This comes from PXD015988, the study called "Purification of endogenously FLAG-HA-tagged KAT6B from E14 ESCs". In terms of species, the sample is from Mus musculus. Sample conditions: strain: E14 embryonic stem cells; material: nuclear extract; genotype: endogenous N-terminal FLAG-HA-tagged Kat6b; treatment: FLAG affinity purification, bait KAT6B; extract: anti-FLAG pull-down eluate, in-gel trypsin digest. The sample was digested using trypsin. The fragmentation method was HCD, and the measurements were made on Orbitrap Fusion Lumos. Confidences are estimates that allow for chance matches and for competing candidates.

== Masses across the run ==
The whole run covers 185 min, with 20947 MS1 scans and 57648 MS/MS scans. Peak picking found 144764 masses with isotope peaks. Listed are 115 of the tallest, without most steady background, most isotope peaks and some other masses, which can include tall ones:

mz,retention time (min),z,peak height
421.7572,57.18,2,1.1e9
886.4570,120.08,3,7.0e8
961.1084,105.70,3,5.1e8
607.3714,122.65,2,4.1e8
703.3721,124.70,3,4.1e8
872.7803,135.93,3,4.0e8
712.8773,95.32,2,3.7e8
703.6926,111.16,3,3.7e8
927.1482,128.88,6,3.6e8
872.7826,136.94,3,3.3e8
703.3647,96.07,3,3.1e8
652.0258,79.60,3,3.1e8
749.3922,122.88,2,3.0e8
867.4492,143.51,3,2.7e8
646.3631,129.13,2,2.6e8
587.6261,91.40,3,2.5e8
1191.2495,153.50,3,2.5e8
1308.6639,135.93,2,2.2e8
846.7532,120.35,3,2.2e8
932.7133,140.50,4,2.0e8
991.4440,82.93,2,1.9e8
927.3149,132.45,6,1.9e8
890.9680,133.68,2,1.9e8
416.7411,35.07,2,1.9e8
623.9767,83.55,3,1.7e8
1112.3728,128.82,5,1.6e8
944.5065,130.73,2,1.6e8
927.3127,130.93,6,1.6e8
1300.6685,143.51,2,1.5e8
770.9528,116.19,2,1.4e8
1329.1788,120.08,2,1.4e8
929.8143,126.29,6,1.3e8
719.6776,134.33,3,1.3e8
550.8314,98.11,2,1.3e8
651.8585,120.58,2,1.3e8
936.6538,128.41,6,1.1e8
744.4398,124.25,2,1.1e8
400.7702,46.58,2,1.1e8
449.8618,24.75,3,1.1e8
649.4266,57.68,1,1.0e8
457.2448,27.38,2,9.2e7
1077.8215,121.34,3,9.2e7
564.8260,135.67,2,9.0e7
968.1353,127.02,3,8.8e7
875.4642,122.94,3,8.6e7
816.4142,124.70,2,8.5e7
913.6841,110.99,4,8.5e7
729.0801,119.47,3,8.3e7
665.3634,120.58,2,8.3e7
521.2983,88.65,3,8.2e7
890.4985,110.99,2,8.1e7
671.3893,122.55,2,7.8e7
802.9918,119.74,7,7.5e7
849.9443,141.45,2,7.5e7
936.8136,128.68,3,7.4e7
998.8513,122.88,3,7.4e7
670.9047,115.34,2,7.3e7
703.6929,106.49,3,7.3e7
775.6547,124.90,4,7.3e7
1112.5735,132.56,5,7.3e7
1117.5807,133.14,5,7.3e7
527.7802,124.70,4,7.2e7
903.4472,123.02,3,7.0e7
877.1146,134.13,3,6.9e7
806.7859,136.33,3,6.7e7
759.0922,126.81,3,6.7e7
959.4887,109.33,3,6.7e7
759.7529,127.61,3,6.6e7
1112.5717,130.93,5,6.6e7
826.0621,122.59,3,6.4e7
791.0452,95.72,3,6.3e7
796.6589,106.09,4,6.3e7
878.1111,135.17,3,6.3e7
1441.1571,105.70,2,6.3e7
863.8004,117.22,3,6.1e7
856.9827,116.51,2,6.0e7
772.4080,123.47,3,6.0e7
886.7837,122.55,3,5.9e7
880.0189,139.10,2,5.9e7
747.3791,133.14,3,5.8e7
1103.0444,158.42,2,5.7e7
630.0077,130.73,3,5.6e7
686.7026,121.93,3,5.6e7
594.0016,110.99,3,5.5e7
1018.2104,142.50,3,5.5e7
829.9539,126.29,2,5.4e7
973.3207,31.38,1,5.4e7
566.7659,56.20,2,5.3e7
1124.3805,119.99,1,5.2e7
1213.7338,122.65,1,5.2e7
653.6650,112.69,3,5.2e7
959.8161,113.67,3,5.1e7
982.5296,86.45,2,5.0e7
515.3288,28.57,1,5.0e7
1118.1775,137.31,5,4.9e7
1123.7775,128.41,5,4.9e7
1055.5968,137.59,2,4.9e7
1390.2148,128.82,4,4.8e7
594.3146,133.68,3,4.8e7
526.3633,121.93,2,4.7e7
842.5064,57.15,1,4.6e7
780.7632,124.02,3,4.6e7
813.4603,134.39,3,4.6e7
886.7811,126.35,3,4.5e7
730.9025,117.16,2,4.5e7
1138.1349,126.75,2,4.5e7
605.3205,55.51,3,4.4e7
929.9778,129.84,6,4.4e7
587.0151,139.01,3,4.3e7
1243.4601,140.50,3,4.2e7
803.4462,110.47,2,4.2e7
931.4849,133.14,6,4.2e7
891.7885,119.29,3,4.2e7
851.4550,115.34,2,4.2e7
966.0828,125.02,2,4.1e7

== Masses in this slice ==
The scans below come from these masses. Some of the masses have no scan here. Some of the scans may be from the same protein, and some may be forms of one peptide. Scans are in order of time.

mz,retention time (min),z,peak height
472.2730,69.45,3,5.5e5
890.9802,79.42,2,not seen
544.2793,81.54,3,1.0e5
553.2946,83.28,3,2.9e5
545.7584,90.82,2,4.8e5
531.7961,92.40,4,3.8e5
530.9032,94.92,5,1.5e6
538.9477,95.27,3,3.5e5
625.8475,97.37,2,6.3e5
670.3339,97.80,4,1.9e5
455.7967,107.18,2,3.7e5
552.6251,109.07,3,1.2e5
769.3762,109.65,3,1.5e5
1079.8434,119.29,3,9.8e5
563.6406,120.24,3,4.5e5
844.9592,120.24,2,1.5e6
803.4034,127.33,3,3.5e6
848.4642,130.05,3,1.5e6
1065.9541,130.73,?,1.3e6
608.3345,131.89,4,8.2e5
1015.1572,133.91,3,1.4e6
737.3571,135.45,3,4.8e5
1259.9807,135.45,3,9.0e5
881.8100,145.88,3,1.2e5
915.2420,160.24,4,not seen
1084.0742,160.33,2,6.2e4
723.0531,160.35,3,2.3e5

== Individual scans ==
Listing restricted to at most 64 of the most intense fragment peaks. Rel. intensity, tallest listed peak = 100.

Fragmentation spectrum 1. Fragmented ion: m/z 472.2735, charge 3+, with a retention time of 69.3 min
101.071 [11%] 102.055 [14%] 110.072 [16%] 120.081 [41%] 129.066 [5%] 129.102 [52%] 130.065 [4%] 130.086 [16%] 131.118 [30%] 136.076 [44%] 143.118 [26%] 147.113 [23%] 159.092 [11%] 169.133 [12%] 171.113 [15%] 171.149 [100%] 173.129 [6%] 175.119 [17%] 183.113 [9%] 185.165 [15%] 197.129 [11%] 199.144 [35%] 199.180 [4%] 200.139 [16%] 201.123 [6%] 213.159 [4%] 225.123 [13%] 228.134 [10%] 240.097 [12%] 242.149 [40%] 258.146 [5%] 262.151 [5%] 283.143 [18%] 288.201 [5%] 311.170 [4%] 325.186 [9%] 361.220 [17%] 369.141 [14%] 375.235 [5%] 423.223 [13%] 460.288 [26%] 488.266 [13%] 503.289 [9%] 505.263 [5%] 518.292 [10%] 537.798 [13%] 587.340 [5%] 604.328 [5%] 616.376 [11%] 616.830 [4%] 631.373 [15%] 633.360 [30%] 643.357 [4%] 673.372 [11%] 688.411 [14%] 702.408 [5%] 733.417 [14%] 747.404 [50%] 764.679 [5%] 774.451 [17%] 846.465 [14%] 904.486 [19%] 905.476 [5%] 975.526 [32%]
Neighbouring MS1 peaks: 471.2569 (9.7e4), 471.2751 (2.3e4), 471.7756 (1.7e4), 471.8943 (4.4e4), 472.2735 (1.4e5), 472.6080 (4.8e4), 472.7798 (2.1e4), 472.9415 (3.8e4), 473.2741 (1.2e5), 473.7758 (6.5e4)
Proposed peptides: {"LQVVASEWNLKK": 0.99}
Peak identities: 129.102 y1-H2O, 242.149 b2, 975.526 y8, 147.113 y1, 904.486 y7, 130.086 y1-NH3, 688.411 y5, 102.055 E immonium, 488.266 y8++, 537.798 y9++, 225.123 b2-NH3, 159.092 W immonium, 101.071 Q immonium, 587.340 y10++

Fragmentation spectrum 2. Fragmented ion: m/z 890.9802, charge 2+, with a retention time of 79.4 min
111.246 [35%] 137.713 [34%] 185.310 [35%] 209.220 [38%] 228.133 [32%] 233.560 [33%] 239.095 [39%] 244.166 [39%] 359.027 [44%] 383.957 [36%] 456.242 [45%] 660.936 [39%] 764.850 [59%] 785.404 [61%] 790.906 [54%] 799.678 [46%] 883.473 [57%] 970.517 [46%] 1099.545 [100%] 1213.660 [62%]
Proposed peptides: {"LVQDLLESHTASLQAR": 0.90}
Peak identities: 1099.545 y10, 883.473 y8, 970.517 y9, 456.242 b4

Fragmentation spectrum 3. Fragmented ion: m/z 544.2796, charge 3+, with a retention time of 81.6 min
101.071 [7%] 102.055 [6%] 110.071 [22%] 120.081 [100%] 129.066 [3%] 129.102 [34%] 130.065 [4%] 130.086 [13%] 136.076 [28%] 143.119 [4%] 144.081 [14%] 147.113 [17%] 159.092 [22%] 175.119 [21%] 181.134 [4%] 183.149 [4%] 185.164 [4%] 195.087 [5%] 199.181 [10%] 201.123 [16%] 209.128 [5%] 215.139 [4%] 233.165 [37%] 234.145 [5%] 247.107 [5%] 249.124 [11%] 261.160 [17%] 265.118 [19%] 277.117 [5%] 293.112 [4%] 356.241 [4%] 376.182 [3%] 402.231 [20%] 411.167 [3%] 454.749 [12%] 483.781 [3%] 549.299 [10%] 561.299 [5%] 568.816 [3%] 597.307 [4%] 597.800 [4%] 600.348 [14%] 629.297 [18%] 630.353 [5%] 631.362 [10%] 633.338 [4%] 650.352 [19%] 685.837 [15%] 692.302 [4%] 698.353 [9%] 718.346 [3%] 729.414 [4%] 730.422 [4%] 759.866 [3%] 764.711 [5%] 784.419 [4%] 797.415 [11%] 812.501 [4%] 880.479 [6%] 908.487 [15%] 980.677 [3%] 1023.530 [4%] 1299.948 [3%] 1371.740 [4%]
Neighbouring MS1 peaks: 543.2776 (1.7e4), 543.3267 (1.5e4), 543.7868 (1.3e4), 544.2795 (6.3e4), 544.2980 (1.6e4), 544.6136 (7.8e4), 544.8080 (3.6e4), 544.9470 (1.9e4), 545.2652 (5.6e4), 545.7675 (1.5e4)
Proposed peptides: {"LFLSM[Oxidation]DPIHGEISR": 0.99}
Peak identities: 120.081 F immonium, 233.165 a2, 110.071 H immonium, 175.119 y1, 629.297 y11++, 261.160 b2, 685.837 y12++, 908.487 y8, 454.749 y8++, 698.353 y6, 102.055 E immonium, 561.299 y5, 1023.530 y9
Probably co-isolated: EYFTFPASK/2 at m/z 545.27, with 147.113 y1, 234.145 y2, 293.112 b2, 402.231 y4, 549.299 y5, 650.352 y6, 797.415 y7

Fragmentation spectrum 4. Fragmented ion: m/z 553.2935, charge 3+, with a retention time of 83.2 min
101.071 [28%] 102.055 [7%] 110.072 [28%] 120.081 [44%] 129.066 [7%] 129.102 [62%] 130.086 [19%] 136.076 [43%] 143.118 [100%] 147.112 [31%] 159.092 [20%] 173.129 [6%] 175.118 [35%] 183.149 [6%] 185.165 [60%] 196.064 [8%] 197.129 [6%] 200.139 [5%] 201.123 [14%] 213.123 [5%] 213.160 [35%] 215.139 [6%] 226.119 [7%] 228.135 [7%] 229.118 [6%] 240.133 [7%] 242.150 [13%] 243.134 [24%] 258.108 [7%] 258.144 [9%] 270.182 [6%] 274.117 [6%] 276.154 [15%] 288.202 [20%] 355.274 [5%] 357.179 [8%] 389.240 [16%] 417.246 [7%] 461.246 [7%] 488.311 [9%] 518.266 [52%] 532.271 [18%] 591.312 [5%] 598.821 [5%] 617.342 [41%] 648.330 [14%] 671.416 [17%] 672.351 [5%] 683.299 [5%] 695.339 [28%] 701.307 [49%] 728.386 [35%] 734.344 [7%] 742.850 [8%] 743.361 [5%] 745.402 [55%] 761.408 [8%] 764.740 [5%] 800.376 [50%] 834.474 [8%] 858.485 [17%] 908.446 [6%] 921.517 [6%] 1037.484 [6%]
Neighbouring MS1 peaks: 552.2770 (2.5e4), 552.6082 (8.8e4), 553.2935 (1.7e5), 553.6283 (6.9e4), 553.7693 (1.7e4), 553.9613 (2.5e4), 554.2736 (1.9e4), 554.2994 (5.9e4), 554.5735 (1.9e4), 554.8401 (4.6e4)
Proposed peptides: {"KQEEADVIQEVLEK": 0.99}
Peak identities: 129.102 y1-H2O, 745.402 y6, 800.376 b7, 701.307 b6, 120.081 b2-H2O++, 617.342 y5, 728.386 y6-NH3, 147.112 y1, 101.071 Q immonium, 130.086 y1-NH3, 858.485 y7, 389.240 y3, 276.154 y2, 488.311 y4, 258.144 y2-H2O, 240.133 b2-NH3, 102.055 E immonium, 683.299 b6-H2O

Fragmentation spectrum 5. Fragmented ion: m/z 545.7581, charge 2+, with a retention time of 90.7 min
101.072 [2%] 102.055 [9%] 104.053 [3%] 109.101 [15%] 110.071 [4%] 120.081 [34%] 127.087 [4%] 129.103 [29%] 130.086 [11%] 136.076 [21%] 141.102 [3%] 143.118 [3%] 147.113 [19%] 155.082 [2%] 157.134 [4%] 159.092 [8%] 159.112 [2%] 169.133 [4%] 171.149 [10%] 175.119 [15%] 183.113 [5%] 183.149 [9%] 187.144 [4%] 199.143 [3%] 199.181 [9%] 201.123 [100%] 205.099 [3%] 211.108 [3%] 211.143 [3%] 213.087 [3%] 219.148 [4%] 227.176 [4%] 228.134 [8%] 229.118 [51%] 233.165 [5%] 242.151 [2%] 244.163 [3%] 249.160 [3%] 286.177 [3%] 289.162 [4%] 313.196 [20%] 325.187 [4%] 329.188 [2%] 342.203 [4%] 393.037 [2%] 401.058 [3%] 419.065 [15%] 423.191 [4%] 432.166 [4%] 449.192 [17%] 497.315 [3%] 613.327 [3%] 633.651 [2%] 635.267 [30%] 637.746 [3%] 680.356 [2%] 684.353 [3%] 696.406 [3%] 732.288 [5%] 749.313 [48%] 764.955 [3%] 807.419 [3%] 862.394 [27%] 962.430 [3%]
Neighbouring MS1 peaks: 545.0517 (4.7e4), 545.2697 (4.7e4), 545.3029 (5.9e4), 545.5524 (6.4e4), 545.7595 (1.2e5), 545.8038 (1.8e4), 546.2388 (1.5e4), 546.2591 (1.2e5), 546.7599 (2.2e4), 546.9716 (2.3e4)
Proposed peptides: {"DLLNWC[Carbamidomethyl]NR": 0.99}
Peak identities: 201.123 a2, 229.118 b2, 749.313 y5, 635.267 y4, 862.394 y6, 449.192 y3, 175.119 y1, 199.181 internal LL-CO, 159.092 W immonium, 228.134 internal LN, 732.288 y5-NH3, 342.203 b3, 289.162 y2, 227.176 internal LL, 423.191 y6-NH3++, 432.166 y3-NH3, 211.108 b2-H2O

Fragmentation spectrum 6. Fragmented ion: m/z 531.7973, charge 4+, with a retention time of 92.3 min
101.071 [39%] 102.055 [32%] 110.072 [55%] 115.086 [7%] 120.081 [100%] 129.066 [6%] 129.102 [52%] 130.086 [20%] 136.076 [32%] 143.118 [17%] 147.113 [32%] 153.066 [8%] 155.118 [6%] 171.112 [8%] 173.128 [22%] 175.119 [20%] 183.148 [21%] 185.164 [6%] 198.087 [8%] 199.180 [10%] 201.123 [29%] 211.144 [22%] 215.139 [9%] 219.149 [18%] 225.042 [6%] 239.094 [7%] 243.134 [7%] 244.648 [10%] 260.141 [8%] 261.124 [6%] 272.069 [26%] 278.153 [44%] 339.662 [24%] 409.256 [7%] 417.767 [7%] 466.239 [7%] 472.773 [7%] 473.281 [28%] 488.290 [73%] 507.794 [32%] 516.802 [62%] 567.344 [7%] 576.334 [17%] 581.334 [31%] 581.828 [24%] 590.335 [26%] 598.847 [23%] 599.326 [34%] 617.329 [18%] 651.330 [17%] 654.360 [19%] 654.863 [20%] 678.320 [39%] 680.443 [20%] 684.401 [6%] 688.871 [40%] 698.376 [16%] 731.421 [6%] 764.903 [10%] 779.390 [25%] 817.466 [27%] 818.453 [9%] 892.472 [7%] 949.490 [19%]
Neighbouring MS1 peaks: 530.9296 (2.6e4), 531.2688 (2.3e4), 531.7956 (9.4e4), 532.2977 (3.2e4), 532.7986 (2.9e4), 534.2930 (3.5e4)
Proposed peptides: {"RPLSLLHQSFQSLEPIMK": 0.99}
Peak identities: 120.081 F immonium, 488.290 y4, 516.802 b9++, 110.072 H immonium, 129.102 y1-H2O, 278.153 y2, 688.871 b12-H2O++, 101.071 Q immonium, 599.326 y5-H2O, 102.055 E immonium, 507.794 b9-H2O++, 147.113 y1, 581.334 b10-H2O++, 201.123 internal LS, 473.281 b8++, 590.335 b10++, 581.828 b10-NH3++, 211.144 internal PL, 173.128 internal LS-CO, 183.148 internal PL-CO, 654.863 b11++ isotope, 130.086 y1-NH3, 175.119 b3-H2O++, 680.443 b6, 654.360 b11++, 617.329 y5, 244.648 y4++, 215.139 internal LE-CO, 260.141 y2-H2O, 409.256 b7++, 466.239 internal LHQS, 243.134 internal LE, 261.124 y2-NH3

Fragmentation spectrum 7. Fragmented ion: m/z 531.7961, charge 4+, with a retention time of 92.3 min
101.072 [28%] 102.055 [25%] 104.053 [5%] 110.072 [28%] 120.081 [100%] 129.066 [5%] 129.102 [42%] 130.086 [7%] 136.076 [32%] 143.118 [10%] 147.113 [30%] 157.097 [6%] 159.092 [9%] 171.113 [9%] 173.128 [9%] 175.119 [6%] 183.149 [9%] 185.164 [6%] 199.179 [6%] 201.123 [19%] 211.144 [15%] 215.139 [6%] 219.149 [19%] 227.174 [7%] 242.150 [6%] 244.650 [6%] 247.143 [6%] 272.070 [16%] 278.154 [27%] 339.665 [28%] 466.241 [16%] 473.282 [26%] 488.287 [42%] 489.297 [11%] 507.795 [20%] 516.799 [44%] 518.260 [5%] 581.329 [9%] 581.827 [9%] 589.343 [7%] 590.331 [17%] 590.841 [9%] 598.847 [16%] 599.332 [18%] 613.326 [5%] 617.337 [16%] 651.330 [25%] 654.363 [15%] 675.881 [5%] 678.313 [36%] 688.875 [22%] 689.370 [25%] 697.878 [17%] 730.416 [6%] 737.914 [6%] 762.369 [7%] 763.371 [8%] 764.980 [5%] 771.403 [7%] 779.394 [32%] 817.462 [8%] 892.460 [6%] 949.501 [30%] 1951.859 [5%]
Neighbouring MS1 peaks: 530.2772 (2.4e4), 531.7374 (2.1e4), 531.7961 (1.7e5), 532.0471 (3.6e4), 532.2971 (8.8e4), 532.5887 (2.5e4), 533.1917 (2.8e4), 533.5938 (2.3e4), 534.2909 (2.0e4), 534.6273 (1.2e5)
Same precursor as scan 6 and at about the same time. Recurring here: scan 6's b9++, b10++, b11++, y1, y2, y4, y4++ and y5.
Proposed peptides: {"RPLSLLHQSFQSLEPIMK": 0.99}
Peak identities: 120.081 F immonium, 516.799 b9++, 488.287 y4, 129.102 y1-H2O, 779.394 y13++, 147.113 y1, 101.072 Q immonium, 110.072 H immonium, 278.154 y2, 473.282 b8++, 689.370 b12-NH3++, 102.055 E immonium, 688.875 b12-H2O++, 507.795 b9-H2O++, 201.123 internal LS, 599.332 y5-H2O, 590.331 b10++, 697.878 b12++, 617.337 y5, 466.241 internal LHQS, 654.363 b11++, 211.144 internal PL, 581.827 b10-NH3++, 183.149 internal PL-CO, 581.329 b10-H2O++, 173.128 internal LS-CO, 817.462 y7, 130.086 y1-NH3, 227.174 internal LL, 175.119 b3-H2O++, 244.650 y4++, 730.416 y6, 199.179 internal LL-CO, 104.053 M immonium

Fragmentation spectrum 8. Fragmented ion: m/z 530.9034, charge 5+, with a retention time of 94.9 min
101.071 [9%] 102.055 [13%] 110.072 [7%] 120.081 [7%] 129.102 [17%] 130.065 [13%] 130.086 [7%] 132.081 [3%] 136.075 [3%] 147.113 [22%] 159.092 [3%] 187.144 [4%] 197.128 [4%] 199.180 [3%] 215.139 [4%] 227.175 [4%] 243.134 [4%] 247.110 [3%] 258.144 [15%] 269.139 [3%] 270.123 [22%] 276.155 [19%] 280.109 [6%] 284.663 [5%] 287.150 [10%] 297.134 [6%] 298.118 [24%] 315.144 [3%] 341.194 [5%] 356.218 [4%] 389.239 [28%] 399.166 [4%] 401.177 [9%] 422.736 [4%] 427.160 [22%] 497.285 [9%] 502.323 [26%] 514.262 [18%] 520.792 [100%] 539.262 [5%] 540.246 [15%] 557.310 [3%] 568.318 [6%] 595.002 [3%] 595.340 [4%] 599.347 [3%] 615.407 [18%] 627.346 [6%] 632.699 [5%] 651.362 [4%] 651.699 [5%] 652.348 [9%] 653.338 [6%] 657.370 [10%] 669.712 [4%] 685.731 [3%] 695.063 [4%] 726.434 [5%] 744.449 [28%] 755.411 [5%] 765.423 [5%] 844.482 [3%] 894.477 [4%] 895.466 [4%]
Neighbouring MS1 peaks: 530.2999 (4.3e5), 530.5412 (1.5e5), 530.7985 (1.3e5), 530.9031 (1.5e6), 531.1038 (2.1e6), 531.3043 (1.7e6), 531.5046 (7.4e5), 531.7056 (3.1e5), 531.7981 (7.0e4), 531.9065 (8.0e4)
Proposed peptides: {"REDLIQIINHNLRPGLSLAGVGHK": 0.90}
Peak identities: 147.113 y1, 514.262 b4, 129.102 y1-H2O, 258.144 internal GLS, 102.055 E immonium, 657.370 b17+++, 497.285 y5, 101.071 Q immonium, 401.177 b3, 130.086 y1-NH3, 110.072 H immonium, 568.318 y6, 627.346 b5, 755.411 b6, 632.699 y18+++, 284.663 y6++, 341.194 y3, 595.340 y17+++ isotope, 695.063 b18+++, 595.002 y17+++, 557.310 y16+++, 599.347 a5

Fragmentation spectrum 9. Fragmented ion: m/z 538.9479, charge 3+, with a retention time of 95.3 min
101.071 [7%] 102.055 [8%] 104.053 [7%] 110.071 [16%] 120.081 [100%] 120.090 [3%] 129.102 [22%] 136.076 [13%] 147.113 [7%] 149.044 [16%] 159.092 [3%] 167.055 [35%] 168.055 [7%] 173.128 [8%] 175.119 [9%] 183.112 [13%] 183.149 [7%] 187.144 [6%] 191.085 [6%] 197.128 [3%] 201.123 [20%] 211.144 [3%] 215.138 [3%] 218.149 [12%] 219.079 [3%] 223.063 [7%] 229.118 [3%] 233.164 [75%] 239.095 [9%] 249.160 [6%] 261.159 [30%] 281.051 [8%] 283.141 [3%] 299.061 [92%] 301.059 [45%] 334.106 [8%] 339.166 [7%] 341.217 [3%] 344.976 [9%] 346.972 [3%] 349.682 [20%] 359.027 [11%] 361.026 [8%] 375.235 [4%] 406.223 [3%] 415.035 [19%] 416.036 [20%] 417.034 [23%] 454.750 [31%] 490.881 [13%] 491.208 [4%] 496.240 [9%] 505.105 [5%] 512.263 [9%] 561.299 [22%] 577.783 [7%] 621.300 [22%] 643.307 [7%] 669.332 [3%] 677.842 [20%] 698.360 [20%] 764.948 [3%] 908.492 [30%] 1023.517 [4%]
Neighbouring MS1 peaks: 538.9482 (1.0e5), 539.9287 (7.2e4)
Relative to scan 3, this peptide measures about 16.00 Da lighter. Shared peaks include that scan's b2, y1, y5, y6, y8, y8++ and y9. Shifted by that mass, divided by the ion's charge: scan 3's y11++ to 621.300, y12++ to 677.842.
Proposed peptides: {"LFLSMDPIHGEISR": 0.99}
Peak identities: 120.081 F immonium, 233.164 a2, 454.750 y8++, 261.159 b2, 908.492 y8, 561.299 y5, 621.300 y11++, 201.123 internal LS, 698.360 y6, 349.682 y6++, 677.842 y12++, 110.071 H immonium, 183.112 internal LS-H2O, 175.119 y1, 512.263 y9++, 334.106 internal SMD, 102.055 E immonium, 173.128 internal LS-CO, 577.783 y10++, 183.149 internal PI-CO, 104.053 M immonium, 191.085 internal SM-CO, 375.235 y3, 1023.517 y9, 669.332 y12-NH3++, 211.144 internal PI, 219.079 internal SM, 406.223 y7++

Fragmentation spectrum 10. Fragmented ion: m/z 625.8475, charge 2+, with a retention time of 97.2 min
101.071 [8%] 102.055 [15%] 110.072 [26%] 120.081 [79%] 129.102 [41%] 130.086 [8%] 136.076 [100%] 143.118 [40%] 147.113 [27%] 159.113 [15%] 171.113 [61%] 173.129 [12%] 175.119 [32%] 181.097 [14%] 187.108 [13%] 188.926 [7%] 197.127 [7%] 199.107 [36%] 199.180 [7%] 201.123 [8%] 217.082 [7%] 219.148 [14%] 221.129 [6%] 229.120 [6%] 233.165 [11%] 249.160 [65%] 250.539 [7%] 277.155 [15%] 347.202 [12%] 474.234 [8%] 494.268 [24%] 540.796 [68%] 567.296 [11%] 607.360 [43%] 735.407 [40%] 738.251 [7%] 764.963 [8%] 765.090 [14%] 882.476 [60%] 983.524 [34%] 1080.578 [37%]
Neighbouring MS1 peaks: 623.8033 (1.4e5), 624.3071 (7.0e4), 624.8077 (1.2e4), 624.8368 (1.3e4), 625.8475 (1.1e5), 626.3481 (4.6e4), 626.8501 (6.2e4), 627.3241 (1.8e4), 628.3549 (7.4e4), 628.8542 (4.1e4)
Proposed peptides: {"VAPTFQLFATR": 0.99}
Peak identities: 120.081 F immonium, 540.796 y9++, 171.113 b2, 882.476 y7, 607.360 y5, 143.118 a2, 735.407 y6, 1080.578 y9, 199.107 internal PT, 983.524 y8, 175.119 y1, 494.268 y4, 181.097 internal PT-H2O, 347.202 y3, 101.071 Q immonium, 474.234 internal PTFQ

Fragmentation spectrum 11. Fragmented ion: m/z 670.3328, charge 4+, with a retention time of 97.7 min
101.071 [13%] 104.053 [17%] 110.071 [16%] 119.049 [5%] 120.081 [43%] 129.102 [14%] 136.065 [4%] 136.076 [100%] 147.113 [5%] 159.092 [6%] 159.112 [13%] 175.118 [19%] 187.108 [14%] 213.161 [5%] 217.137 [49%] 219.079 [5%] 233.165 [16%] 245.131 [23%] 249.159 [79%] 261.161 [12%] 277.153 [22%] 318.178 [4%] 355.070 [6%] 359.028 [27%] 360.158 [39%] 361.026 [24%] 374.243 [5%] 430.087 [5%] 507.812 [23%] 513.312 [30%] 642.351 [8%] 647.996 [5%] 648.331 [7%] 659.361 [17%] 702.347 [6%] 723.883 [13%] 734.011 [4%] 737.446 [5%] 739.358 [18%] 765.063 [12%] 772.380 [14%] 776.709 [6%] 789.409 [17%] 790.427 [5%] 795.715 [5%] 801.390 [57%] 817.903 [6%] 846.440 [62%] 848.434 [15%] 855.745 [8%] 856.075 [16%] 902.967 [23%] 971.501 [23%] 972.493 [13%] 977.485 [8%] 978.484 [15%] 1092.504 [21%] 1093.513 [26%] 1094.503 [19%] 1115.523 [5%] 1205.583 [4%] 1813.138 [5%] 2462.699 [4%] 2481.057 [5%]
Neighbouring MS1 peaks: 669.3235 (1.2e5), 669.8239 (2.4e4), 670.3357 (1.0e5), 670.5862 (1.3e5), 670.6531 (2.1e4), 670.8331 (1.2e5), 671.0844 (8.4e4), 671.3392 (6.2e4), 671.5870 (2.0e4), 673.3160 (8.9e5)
Proposed peptides: {"LYSVNC[Carbamidomethyl]HLNMETSDFLGGLRPVR": 0.99}
Peak identities: 136.076 Y immonium, 249.159 a2, 801.390 y21+++, 120.081 F immonium, 507.812 y9++, 902.967 y16++, 971.501 y17++, 277.153 b2, 175.118 y1, 739.358 y19+++, 659.361 y12++, 104.053 M immonium, 789.409 y14++, 856.075 y22+++ isotope, 110.071 H immonium, 233.165 internal FL-CO, 772.380 y20+++, 187.108 internal SV, 723.883 y13++, 159.112 internal SV-CO, 261.161 internal FL, 855.745 y22+++, 648.331 y17+++ isotope, 647.996 y17+++, 737.446 y7-NH3, 318.178 internal FLG

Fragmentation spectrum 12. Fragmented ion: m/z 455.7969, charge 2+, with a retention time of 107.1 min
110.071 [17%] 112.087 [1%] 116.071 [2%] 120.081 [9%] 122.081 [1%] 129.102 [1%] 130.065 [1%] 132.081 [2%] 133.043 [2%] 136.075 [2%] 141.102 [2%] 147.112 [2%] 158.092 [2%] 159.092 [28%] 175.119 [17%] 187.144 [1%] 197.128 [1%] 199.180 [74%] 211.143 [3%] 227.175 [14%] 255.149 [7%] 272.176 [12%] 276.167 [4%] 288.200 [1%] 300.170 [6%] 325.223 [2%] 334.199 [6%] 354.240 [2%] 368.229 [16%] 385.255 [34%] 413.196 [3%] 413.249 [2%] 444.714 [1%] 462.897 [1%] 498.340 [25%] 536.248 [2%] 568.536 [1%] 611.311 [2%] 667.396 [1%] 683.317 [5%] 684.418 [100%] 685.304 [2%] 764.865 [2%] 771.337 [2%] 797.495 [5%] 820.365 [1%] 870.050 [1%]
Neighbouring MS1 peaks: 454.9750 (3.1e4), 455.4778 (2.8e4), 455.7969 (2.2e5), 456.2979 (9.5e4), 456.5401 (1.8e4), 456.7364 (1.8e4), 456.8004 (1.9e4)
Proposed peptides: {"LIWLPLR": 0.99}
Peak identities: 684.418 y5, 199.180 a2, 385.255 y3, 159.092 W immonium, 498.340 y4, 175.119 y1, 368.229 y3-NH3, 227.175 b2, 272.176 internal IW-CO, 300.170 internal IW, 334.199 y5-NH3++, 797.495 y6, 211.143 internal LP, 413.249 b3, 158.092 y1-NH3, 288.200 y2, 667.396 y5-NH3, 112.087 R-NH3 immonium

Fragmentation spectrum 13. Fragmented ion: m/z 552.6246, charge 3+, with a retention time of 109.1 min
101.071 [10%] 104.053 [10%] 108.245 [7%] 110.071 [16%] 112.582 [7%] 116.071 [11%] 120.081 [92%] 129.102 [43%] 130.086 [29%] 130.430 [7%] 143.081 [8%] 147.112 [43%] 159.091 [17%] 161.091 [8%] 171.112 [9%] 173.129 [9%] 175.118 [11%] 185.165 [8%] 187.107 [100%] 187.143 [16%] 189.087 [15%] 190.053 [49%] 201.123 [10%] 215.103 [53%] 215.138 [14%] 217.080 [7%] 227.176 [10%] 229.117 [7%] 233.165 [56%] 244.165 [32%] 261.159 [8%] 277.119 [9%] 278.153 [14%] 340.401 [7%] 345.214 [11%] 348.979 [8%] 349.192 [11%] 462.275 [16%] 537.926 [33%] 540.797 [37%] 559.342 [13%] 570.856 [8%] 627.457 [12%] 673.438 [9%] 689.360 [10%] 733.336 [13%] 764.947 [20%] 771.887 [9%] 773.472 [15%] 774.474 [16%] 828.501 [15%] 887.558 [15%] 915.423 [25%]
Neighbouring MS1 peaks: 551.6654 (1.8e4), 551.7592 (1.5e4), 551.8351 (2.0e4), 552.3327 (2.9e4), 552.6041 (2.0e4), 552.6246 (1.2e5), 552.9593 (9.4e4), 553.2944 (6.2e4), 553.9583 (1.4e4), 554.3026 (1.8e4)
Proposed peptides: {"LFEWHDGPLVLAMK": 0.99}
Peak identities: 120.081 F immonium, 233.165 a2, 129.102 y1-H2O, 147.112 y1, 540.797 y10++, 130.086 y1-NH3, 159.091 W immonium, 110.071 H immonium, 462.275 y4, 828.501 y8, 278.153 y2, 349.192 y3, 104.053 M immonium, 771.887 y13++, 261.159 b2

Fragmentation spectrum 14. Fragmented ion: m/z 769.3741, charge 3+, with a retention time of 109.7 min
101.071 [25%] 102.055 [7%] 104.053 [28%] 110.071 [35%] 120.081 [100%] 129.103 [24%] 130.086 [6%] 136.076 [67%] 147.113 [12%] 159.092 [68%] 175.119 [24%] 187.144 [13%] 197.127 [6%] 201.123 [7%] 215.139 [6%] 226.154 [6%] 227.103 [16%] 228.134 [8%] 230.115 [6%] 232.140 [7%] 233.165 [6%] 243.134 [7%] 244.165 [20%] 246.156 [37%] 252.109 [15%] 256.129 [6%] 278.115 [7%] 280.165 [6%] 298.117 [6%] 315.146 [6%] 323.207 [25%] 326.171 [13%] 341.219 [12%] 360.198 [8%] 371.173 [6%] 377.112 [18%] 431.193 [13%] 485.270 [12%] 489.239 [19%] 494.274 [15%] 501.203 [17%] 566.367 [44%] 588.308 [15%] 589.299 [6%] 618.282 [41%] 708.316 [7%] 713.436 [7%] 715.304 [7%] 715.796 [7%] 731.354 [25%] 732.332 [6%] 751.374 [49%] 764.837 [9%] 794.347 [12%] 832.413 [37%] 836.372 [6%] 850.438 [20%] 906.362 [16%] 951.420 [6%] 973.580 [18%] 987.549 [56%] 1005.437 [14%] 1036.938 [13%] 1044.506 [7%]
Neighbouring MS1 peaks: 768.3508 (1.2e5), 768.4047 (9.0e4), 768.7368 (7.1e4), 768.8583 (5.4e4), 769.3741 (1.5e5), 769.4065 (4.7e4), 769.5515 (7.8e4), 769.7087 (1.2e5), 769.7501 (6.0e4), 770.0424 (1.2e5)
Proposed peptides: {"C[Carbamidomethyl]TDVPGEFVWQPGTLTQAATK": 0.90}
Peak identities: 120.081 F immonium, 159.092 W immonium, 987.549 y10, 101.071 Q immonium, 129.103 y1-H2O, 377.112 b3, 906.362 b8, 494.274 y10++, 1005.437 b9, 431.193 internal PGEF, 147.113 y1, 485.270 y10-H2O++, 102.055 E immonium, 130.086 y1-NH3, 256.129 internal PGT

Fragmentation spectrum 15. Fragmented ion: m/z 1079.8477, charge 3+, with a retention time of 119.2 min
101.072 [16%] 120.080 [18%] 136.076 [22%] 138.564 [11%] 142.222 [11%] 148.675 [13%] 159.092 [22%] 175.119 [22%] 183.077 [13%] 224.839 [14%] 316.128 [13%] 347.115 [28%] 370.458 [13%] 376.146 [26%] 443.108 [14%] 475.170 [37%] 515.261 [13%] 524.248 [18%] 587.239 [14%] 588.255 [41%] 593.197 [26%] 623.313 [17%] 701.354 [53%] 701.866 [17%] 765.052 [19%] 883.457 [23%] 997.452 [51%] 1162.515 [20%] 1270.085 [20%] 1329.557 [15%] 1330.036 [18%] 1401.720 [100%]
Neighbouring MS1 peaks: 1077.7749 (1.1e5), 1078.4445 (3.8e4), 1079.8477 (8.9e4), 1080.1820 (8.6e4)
Proposed peptides: {"WC[Carbamidomethyl]QLILVDQSPGC[Carbamidomethyl]YDPGQHVFLVYGER with an M+1 precursor": 0.90}
Peak identities: 1401.720 y12, 701.354 b5, 997.452 y17++, 588.255 b4, 475.170 b3, 347.115 b2, 593.197 internal PGC[Carbamidomethyl]YD, 376.146 internal YDP, 883.457 y7, 175.119 y1, 136.076 Y immonium, 159.092 W immonium, 1162.515 y20++, 524.248 y4, 120.080 F immonium, 623.313 y5, 101.072 Q immonium, 515.261 internal C[Carbamidomethyl]QLI

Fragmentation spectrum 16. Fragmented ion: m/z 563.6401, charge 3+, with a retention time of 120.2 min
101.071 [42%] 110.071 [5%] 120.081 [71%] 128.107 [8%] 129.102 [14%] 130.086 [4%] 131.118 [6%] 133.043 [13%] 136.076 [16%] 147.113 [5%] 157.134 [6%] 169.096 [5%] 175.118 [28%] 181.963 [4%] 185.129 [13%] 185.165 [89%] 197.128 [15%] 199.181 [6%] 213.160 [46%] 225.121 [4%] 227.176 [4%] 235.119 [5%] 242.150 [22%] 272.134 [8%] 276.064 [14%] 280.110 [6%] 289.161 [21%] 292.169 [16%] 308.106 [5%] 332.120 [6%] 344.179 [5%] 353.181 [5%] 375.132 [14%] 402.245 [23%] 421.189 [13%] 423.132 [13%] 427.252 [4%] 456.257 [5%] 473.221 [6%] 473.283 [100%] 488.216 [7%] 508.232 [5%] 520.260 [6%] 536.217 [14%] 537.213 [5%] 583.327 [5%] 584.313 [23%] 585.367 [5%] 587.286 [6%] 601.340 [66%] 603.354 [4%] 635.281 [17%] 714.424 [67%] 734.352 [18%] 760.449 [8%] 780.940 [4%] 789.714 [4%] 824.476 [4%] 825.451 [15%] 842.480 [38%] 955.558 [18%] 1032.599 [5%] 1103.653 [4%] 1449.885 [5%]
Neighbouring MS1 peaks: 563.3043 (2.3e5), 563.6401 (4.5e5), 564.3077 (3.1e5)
Proposed peptides: {"LVVDC[Carbamidomethyl]FLQLQALNR": 0.99}
Peak identities: 473.283 y4, 185.165 a2, 120.081 F immonium, 714.424 y6, 601.340 y5, 213.160 b2, 101.071 Q immonium, 842.480 y7, 175.118 y1, 584.313 y5-NH3, 402.245 y3, 242.150 internal LQ, 289.161 y2, 734.352 b6, 955.558 y8, 825.451 y7-NH3, 276.064 internal DC[Carbamidomethyl], 375.132 internal VDC[Carbamidomethyl], 536.217 internal DC[Carbamidomethyl]FL, 133.043 C(cam) immonium, 421.189 internal C[Carbamidomethyl]FL, 185.129 internal AL, 423.132 internal DC[Carbamidomethyl]F, 272.134 y2-NH3, 157.134 internal AL-CO, 280.110 internal C[Carbamidomethyl]F-CO, 587.286 b5, 308.106 internal C[Carbamidomethyl]F, 456.257 y4-NH3, 427.252 b4

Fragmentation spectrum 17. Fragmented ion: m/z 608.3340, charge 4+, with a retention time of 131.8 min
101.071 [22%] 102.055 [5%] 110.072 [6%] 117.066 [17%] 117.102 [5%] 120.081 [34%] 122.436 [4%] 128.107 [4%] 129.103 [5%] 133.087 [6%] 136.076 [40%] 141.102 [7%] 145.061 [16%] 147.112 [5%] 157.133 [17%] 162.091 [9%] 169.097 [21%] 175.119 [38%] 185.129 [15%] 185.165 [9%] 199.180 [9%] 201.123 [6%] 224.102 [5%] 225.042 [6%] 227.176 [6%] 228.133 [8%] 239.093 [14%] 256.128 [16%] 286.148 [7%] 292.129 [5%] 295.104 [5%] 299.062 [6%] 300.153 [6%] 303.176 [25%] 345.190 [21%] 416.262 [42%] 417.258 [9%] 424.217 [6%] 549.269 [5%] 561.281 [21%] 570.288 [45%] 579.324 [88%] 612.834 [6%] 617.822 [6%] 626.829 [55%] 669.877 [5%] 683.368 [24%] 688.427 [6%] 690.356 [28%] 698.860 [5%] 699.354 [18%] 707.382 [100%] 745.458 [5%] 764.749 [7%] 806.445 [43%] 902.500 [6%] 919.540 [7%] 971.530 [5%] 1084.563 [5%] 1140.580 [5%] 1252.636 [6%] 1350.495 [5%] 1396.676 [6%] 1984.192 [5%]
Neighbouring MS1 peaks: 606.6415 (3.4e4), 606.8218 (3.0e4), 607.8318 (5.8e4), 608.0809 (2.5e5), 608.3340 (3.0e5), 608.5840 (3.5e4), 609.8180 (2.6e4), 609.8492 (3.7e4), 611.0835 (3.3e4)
Proposed peptides: {"GSPASSVSTLSHTAILIVQYLQR with an M+2 precursor": 0.90}
Peak identities: 707.382 y5, 579.324 y4, 806.445 y6, 416.262 y3, 136.076 Y immonium, 175.119 y1, 690.356 y5-NH3, 303.176 y2, 101.071 Q immonium, 169.097 internal PA, 157.133 internal AI-CO, 117.066 a2, 256.128 internal SPA, 145.061 b2, 185.129 internal AI, 199.180 internal IL-CO, 228.133 internal VQ, 286.148 y2-NH3, 141.102 internal PA-CO, 919.540 y7, 201.123 internal LS, 110.072 H immonium, 227.176 internal IL, 902.500 y7-NH3, 698.860 b15++, 292.129 internal QY, 224.102 b3-H2O

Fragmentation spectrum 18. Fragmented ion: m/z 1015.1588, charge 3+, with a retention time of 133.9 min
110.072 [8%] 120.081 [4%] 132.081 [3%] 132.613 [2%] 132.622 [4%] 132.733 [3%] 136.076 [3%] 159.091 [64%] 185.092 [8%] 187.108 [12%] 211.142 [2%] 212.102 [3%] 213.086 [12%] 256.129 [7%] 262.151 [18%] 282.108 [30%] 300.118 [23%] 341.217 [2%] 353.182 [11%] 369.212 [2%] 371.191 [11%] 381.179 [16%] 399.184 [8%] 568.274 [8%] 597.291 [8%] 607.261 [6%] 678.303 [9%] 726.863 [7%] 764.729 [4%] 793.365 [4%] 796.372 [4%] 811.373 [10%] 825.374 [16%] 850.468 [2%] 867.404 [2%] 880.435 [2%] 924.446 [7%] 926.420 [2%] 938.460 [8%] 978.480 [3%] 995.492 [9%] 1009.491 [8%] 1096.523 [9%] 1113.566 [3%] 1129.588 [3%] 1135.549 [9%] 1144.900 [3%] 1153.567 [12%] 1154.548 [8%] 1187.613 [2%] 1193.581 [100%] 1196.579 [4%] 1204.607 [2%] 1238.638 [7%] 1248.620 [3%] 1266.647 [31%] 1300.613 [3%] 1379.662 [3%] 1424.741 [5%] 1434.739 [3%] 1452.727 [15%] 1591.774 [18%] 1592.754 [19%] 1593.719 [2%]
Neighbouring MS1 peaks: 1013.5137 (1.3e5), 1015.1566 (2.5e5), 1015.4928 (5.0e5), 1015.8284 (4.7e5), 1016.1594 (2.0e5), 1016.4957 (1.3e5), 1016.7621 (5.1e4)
Proposed peptides: {"ETWGHSILATGLWPDSVPSALFATEDSR": 0.99}
Peak identities: 1193.581 y11, 159.091 W immonium, 1266.647 b12, 282.108 internal PDS-H2O, 300.118 internal PDS, 1591.774 y15, 262.151 y2, 825.374 y7, 1452.727 b13, 213.086 b2-H2O, 1153.567 b11, 187.108 internal SV, 371.191 internal SVPS, 811.373 b7, 995.492 b9, 1096.523 b10, 678.303 y6, 1135.549 b11-H2O, 597.291 y11++, 185.092 internal PS, 399.184 internal PDSV, 110.072 H immonium, 1009.491 y9, 938.460 y8, 568.274 b11-H2O++, 924.446 b8, 256.129 internal PSA, 726.863 b13++, 607.261 y5, 120.081 F immonium, 796.372 y15++, 793.365 b7-H2O, 1379.662 y13, 1434.739 b13-H2O, 1248.620 b12-H2O, 867.404 b16-H2O++, 369.212 internal PSAL

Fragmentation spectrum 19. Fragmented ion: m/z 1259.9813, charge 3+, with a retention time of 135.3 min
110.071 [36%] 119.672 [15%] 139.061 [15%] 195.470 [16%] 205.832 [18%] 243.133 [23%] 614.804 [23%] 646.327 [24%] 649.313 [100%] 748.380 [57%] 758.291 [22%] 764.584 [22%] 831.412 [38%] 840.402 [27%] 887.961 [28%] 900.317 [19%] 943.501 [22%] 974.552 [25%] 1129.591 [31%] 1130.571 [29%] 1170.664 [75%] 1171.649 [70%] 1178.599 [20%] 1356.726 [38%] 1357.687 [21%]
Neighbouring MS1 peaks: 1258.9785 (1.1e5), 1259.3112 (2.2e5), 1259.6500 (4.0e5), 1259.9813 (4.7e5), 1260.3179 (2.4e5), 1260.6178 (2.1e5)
Proposed peptides: {"C[Carbamidomethyl]TFAATRPSSVLLEQLAVC[Carbamidomethyl]VSQGEPVLLVGETGTGK with an M+3 precursor": 0.50, "C[Carbamidomethyl]TFAATRPSSVLLEQLAVC[Carbamidomethyl]VSQ[Deamidated]GEPVLLVGETGTGK with an M+2 precursor": 0.10, "other": 0.40}
Peak identities under the best match: 649.313 y7, 1170.664 y12, 748.380 y8, 1356.726 y14, 831.412 b15++, 887.961 b16++, 974.552 y10, 646.327 b12++, 243.133 internal LE

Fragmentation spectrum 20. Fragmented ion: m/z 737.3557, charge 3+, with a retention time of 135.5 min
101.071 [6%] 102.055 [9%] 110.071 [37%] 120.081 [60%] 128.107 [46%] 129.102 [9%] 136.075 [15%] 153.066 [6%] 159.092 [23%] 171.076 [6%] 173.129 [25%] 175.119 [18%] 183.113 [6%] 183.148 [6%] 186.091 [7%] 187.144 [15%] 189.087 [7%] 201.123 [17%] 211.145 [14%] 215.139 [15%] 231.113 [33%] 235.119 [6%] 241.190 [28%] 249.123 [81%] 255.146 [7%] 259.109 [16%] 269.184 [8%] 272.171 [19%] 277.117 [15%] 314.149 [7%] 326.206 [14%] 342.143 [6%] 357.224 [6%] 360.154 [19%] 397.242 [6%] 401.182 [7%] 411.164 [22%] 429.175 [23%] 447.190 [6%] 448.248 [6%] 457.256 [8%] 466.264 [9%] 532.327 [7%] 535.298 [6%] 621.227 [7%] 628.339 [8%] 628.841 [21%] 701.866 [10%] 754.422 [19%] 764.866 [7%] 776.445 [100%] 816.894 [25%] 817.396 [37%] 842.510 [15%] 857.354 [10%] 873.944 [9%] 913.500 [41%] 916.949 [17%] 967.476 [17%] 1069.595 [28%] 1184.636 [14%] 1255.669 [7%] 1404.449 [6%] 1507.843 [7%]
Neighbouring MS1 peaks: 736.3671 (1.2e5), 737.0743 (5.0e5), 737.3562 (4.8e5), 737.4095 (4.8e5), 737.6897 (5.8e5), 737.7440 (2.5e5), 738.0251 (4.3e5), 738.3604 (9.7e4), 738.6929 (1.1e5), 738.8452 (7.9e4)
Proposed peptides: {"EFTSIDDFWGVHPFFIPR": 0.90}
Peak identities: 776.445 y6, 249.123 a2, 120.081 F immonium, 913.500 y7, 110.071 H immonium, 817.396 y13++ isotope, 1069.595 y9, 173.129 internal SI-CO, 816.894 y13++, 159.092 W immonium, 272.171 y2, 360.154 b3-H2O, 175.119 y1, 967.476 y16++, 201.123 internal SI, 916.949 y15++, 259.109 b2-H2O, 277.117 b2, 211.145 internal IP, 701.866 y11++, 102.055 a1, 457.256 y7++, 628.339 y10++, 532.327 y4, 255.146 y2-NH3, 189.087 internal TS, 1255.669 y10, 183.113 internal SI-H2O, 535.298 y9++, 171.076 internal TS-H2O, 447.190 b4-H2O, 235.119 internal HP, 183.148 internal IP-CO

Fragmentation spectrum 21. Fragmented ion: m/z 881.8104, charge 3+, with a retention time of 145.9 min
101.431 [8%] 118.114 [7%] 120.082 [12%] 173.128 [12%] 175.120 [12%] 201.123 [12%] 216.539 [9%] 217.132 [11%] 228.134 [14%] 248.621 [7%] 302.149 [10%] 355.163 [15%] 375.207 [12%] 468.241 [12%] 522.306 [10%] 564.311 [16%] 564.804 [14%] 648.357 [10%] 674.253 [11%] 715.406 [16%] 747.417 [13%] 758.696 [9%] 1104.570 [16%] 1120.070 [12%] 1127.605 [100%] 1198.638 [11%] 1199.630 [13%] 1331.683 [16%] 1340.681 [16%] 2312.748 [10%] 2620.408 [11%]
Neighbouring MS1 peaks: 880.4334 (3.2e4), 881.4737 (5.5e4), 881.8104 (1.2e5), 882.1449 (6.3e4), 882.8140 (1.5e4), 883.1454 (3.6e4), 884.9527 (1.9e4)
Proposed peptides: {"KGYWIVLDELNLAPTDVLEALNR with an M+1 precursor": 0.90}
Peak identities: 1127.605 y10, 1331.683 b11, 715.406 y6, 1104.570 b9, 564.311 y10++, 228.134 internal LN, 1199.630 b10-H2O, 747.417 b6, 175.120 y1, 1198.638 y11, 648.357 b5

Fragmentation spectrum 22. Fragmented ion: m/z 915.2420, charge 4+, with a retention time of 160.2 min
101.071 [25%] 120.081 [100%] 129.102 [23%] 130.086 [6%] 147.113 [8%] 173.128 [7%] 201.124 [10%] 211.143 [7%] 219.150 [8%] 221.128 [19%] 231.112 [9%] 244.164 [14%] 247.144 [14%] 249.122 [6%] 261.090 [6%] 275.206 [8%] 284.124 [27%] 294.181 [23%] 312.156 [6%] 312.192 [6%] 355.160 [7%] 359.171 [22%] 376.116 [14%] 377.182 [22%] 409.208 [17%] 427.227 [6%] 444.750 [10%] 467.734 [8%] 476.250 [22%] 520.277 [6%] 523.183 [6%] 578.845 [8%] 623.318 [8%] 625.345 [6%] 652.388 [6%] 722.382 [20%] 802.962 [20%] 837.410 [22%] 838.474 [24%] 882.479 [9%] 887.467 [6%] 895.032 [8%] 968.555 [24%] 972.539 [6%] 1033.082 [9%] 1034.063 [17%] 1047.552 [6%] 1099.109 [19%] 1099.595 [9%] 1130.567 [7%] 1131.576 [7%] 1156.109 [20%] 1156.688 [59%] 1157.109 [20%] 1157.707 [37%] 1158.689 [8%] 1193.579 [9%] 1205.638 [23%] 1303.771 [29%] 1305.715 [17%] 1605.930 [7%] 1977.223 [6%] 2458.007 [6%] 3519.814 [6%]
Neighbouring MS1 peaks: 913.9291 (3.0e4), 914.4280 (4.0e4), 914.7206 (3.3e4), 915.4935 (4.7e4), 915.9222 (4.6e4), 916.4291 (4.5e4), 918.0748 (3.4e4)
Proposed peptides: {"FTQVFVDPLTVVDMEFIASTLFPTIDKDIVKK with an M+1 precursor": 0.99}
Peak identities: 120.081 F immonium, 1156.688 y10, 1303.771 y11, 101.071 Q immonium, 968.555 y17++, 838.474 y15++, 294.181 internal PLT-H2O, 129.102 y1-H2O, 1205.638 y21++, 377.182 b3, 476.250 b4, 359.171 b3-H2O, 837.410 b7, 722.382 b6, 802.962 y14++, 1156.109 y20++, 221.128 a2, 1305.715 y23++, 376.116 internal DME, 247.144 internal VF, 244.164 y6+++, 201.124 internal TV, 231.112 b2-H2O, 1033.082 y18++, 147.113 y1, 219.150 internal VF-CO, 275.206 y2, 623.318 b5, 895.032 y16++, 578.845 y10++, 173.128 internal TV-CO, 1131.576 b10-NH3, 1130.567 b10-H2O, 211.143 internal PL, 249.122 b2, 130.086 y1-NH3, 312.156 internal VDP, 652.388 y11++, 1047.552 b9, 312.192 internal PLT, 523.183 internal DMEF, 261.090 internal ME

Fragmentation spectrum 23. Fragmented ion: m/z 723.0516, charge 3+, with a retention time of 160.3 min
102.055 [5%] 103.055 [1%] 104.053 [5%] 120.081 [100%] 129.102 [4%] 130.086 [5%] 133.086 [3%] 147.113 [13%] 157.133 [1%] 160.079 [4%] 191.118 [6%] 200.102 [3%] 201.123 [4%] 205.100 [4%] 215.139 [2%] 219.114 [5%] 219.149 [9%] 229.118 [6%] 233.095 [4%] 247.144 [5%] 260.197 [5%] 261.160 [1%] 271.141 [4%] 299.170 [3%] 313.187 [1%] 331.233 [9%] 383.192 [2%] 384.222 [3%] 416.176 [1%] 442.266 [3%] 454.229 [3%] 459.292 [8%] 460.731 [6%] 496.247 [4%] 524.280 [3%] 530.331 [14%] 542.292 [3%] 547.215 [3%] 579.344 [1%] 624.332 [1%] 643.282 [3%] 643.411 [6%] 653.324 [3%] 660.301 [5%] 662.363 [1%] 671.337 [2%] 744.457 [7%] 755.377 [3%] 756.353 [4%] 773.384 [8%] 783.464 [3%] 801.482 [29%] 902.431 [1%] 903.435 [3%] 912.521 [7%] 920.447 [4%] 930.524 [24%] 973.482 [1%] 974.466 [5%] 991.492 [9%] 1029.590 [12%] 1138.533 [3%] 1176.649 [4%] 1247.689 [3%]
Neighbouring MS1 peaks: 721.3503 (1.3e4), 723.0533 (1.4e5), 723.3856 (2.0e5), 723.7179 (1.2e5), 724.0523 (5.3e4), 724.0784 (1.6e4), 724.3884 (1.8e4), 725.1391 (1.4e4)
Proposed peptides: {"MTENALLFAFVEGTLAQAIK": 0.99}
Peak identities: 120.081 F immonium, 801.482 y8, 930.524 y9, 530.331 y5, 147.113 y1, 1029.590 y10, 219.149 internal FV-CO, 331.233 y3, 991.492 b9, 773.384 b7, 459.292 y4, 912.521 y9-H2O, 744.457 y7, 643.411 y6, 229.118 internal VE, 191.118 internal FA-CO, 130.086 y1-NH3, 219.114 internal FA, 260.197 y2, 102.055 E immonium, 660.301 b6, 104.053 M immonium, 974.466 b9-NH3, 247.144 internal FV, 271.141 internal AQA, 920.447 b8, 205.100 a2, 1176.649 y11, 201.123 internal VE-CO, 129.102 y1-H2O, 233.095 b2, 756.353 b7-NH3, 200.102 internal AQ, 547.215 b5, 384.222 internal LAQA, 783.464 y8-H2O, 755.377 b7-H2O, 903.435 b8-NH3, 1247.689 y12, 442.266 y4-NH3, 299.170 internal NAL, 643.282 b6-NH3, 215.139 internal TL, 261.160 internal LF, 973.482 b9-H2O, 416.176 internal TENA, 313.187 internal LAQ, 902.431 b8-H2O

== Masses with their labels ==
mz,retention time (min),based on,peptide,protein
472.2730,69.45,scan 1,LQVVASEWNLKK,Mdn1
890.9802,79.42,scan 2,LVQDLLESHTASLQAR,Mdn1
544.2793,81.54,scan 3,LFLSM[Oxidation]DPIHGEISR,Mdn1
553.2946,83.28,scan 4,KQEEADVIQEVLEK,Mdn1
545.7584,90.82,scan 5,DLLNWC[Carbamidomethyl]NR,Mdn1
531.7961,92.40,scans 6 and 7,RPLSLLHQSFQSLEPIMK,Mdn1
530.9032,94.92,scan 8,REDLIQIINHNLRPGLSLAGVGHK,Mdn1
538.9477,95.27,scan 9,LFLSMDPIHGEISR,Mdn1
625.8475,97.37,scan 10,VAPTFQLFATR,Mdn1
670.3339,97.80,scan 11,LYSVNC[Carbamidomethyl]HLNMETSDFLGGLRPVR,Mdn1
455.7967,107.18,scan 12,LIWLPLR,Mdn1
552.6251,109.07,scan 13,LFEWHDGPLVLAMK,Mdn1
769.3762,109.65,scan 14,C[Carbamidomethyl]TDVPGEFVWQPGTLTQAATK,Mdn1
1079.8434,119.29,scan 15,WC[Carbamidomethyl]QLILVDQSPGC[Carbamidomethyl]YDPGQHVFLVYGER with an M+1 precursor,Mdn1
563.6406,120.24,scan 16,LVVDC[Carbamidomethyl]FLQLQALNR,Mdn1
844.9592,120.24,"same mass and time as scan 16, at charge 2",LVVDC[Carbamidomethyl]FLQLQALNR,Mdn1
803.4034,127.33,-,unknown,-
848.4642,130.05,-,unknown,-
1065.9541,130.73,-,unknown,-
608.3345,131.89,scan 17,GSPASSVSTLSHTAILIVQYLQR with an M+2 precursor,Mdn1
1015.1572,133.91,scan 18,ETWGHSILATGLWPDSVPSALFATEDSR,Mdn1
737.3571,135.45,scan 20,EFTSIDDFWGVHPFFIPR,Mdn1
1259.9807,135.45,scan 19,C[Carbamidomethyl]TFAATRPSSVLLEQLAVC[Carbamidomethyl]VSQGEPVLLVGETGTGK with an M+3 precursor (only a guess),"Mdn1, if the peptide is right"
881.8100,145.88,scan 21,KGYWIVLDELNLAPTDVLEALNR with an M+1 precursor,Mdn1
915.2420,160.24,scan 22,FTQVFVDPLTVVDMEFIASTLFPTIDKDIVKK with an M+1 precursor,Mdn1
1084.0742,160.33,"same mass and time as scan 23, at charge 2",MTENALLFAFVEGTLAQAIK,Mdn1
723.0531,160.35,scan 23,MTENALLFAFVEGTLAQAIK,Mdn1

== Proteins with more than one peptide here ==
- Scans 1, 2, 3, 4, 5, 6, 7, 8, 9, 10, 11, 12, 13, 14, 15, 16, 17, 18, 20, 21, 22 and 23: 20 peptides of Midasin (Mdn1, A2ANY6). These scans cover residues 374-394, 434-444, 546-553, 720-726, 805-824, 1140-1162, 1308-1321, 1407-1429, 1442-1455, 1546-1569, 1691-1708, 1883-1914, 1949-1975, 2032-2049, 2283-2296, 2352-2374, 2402-2445, 2807-2820 and 2843-2854 of its 5589 residues. Scan 19 may belong here too.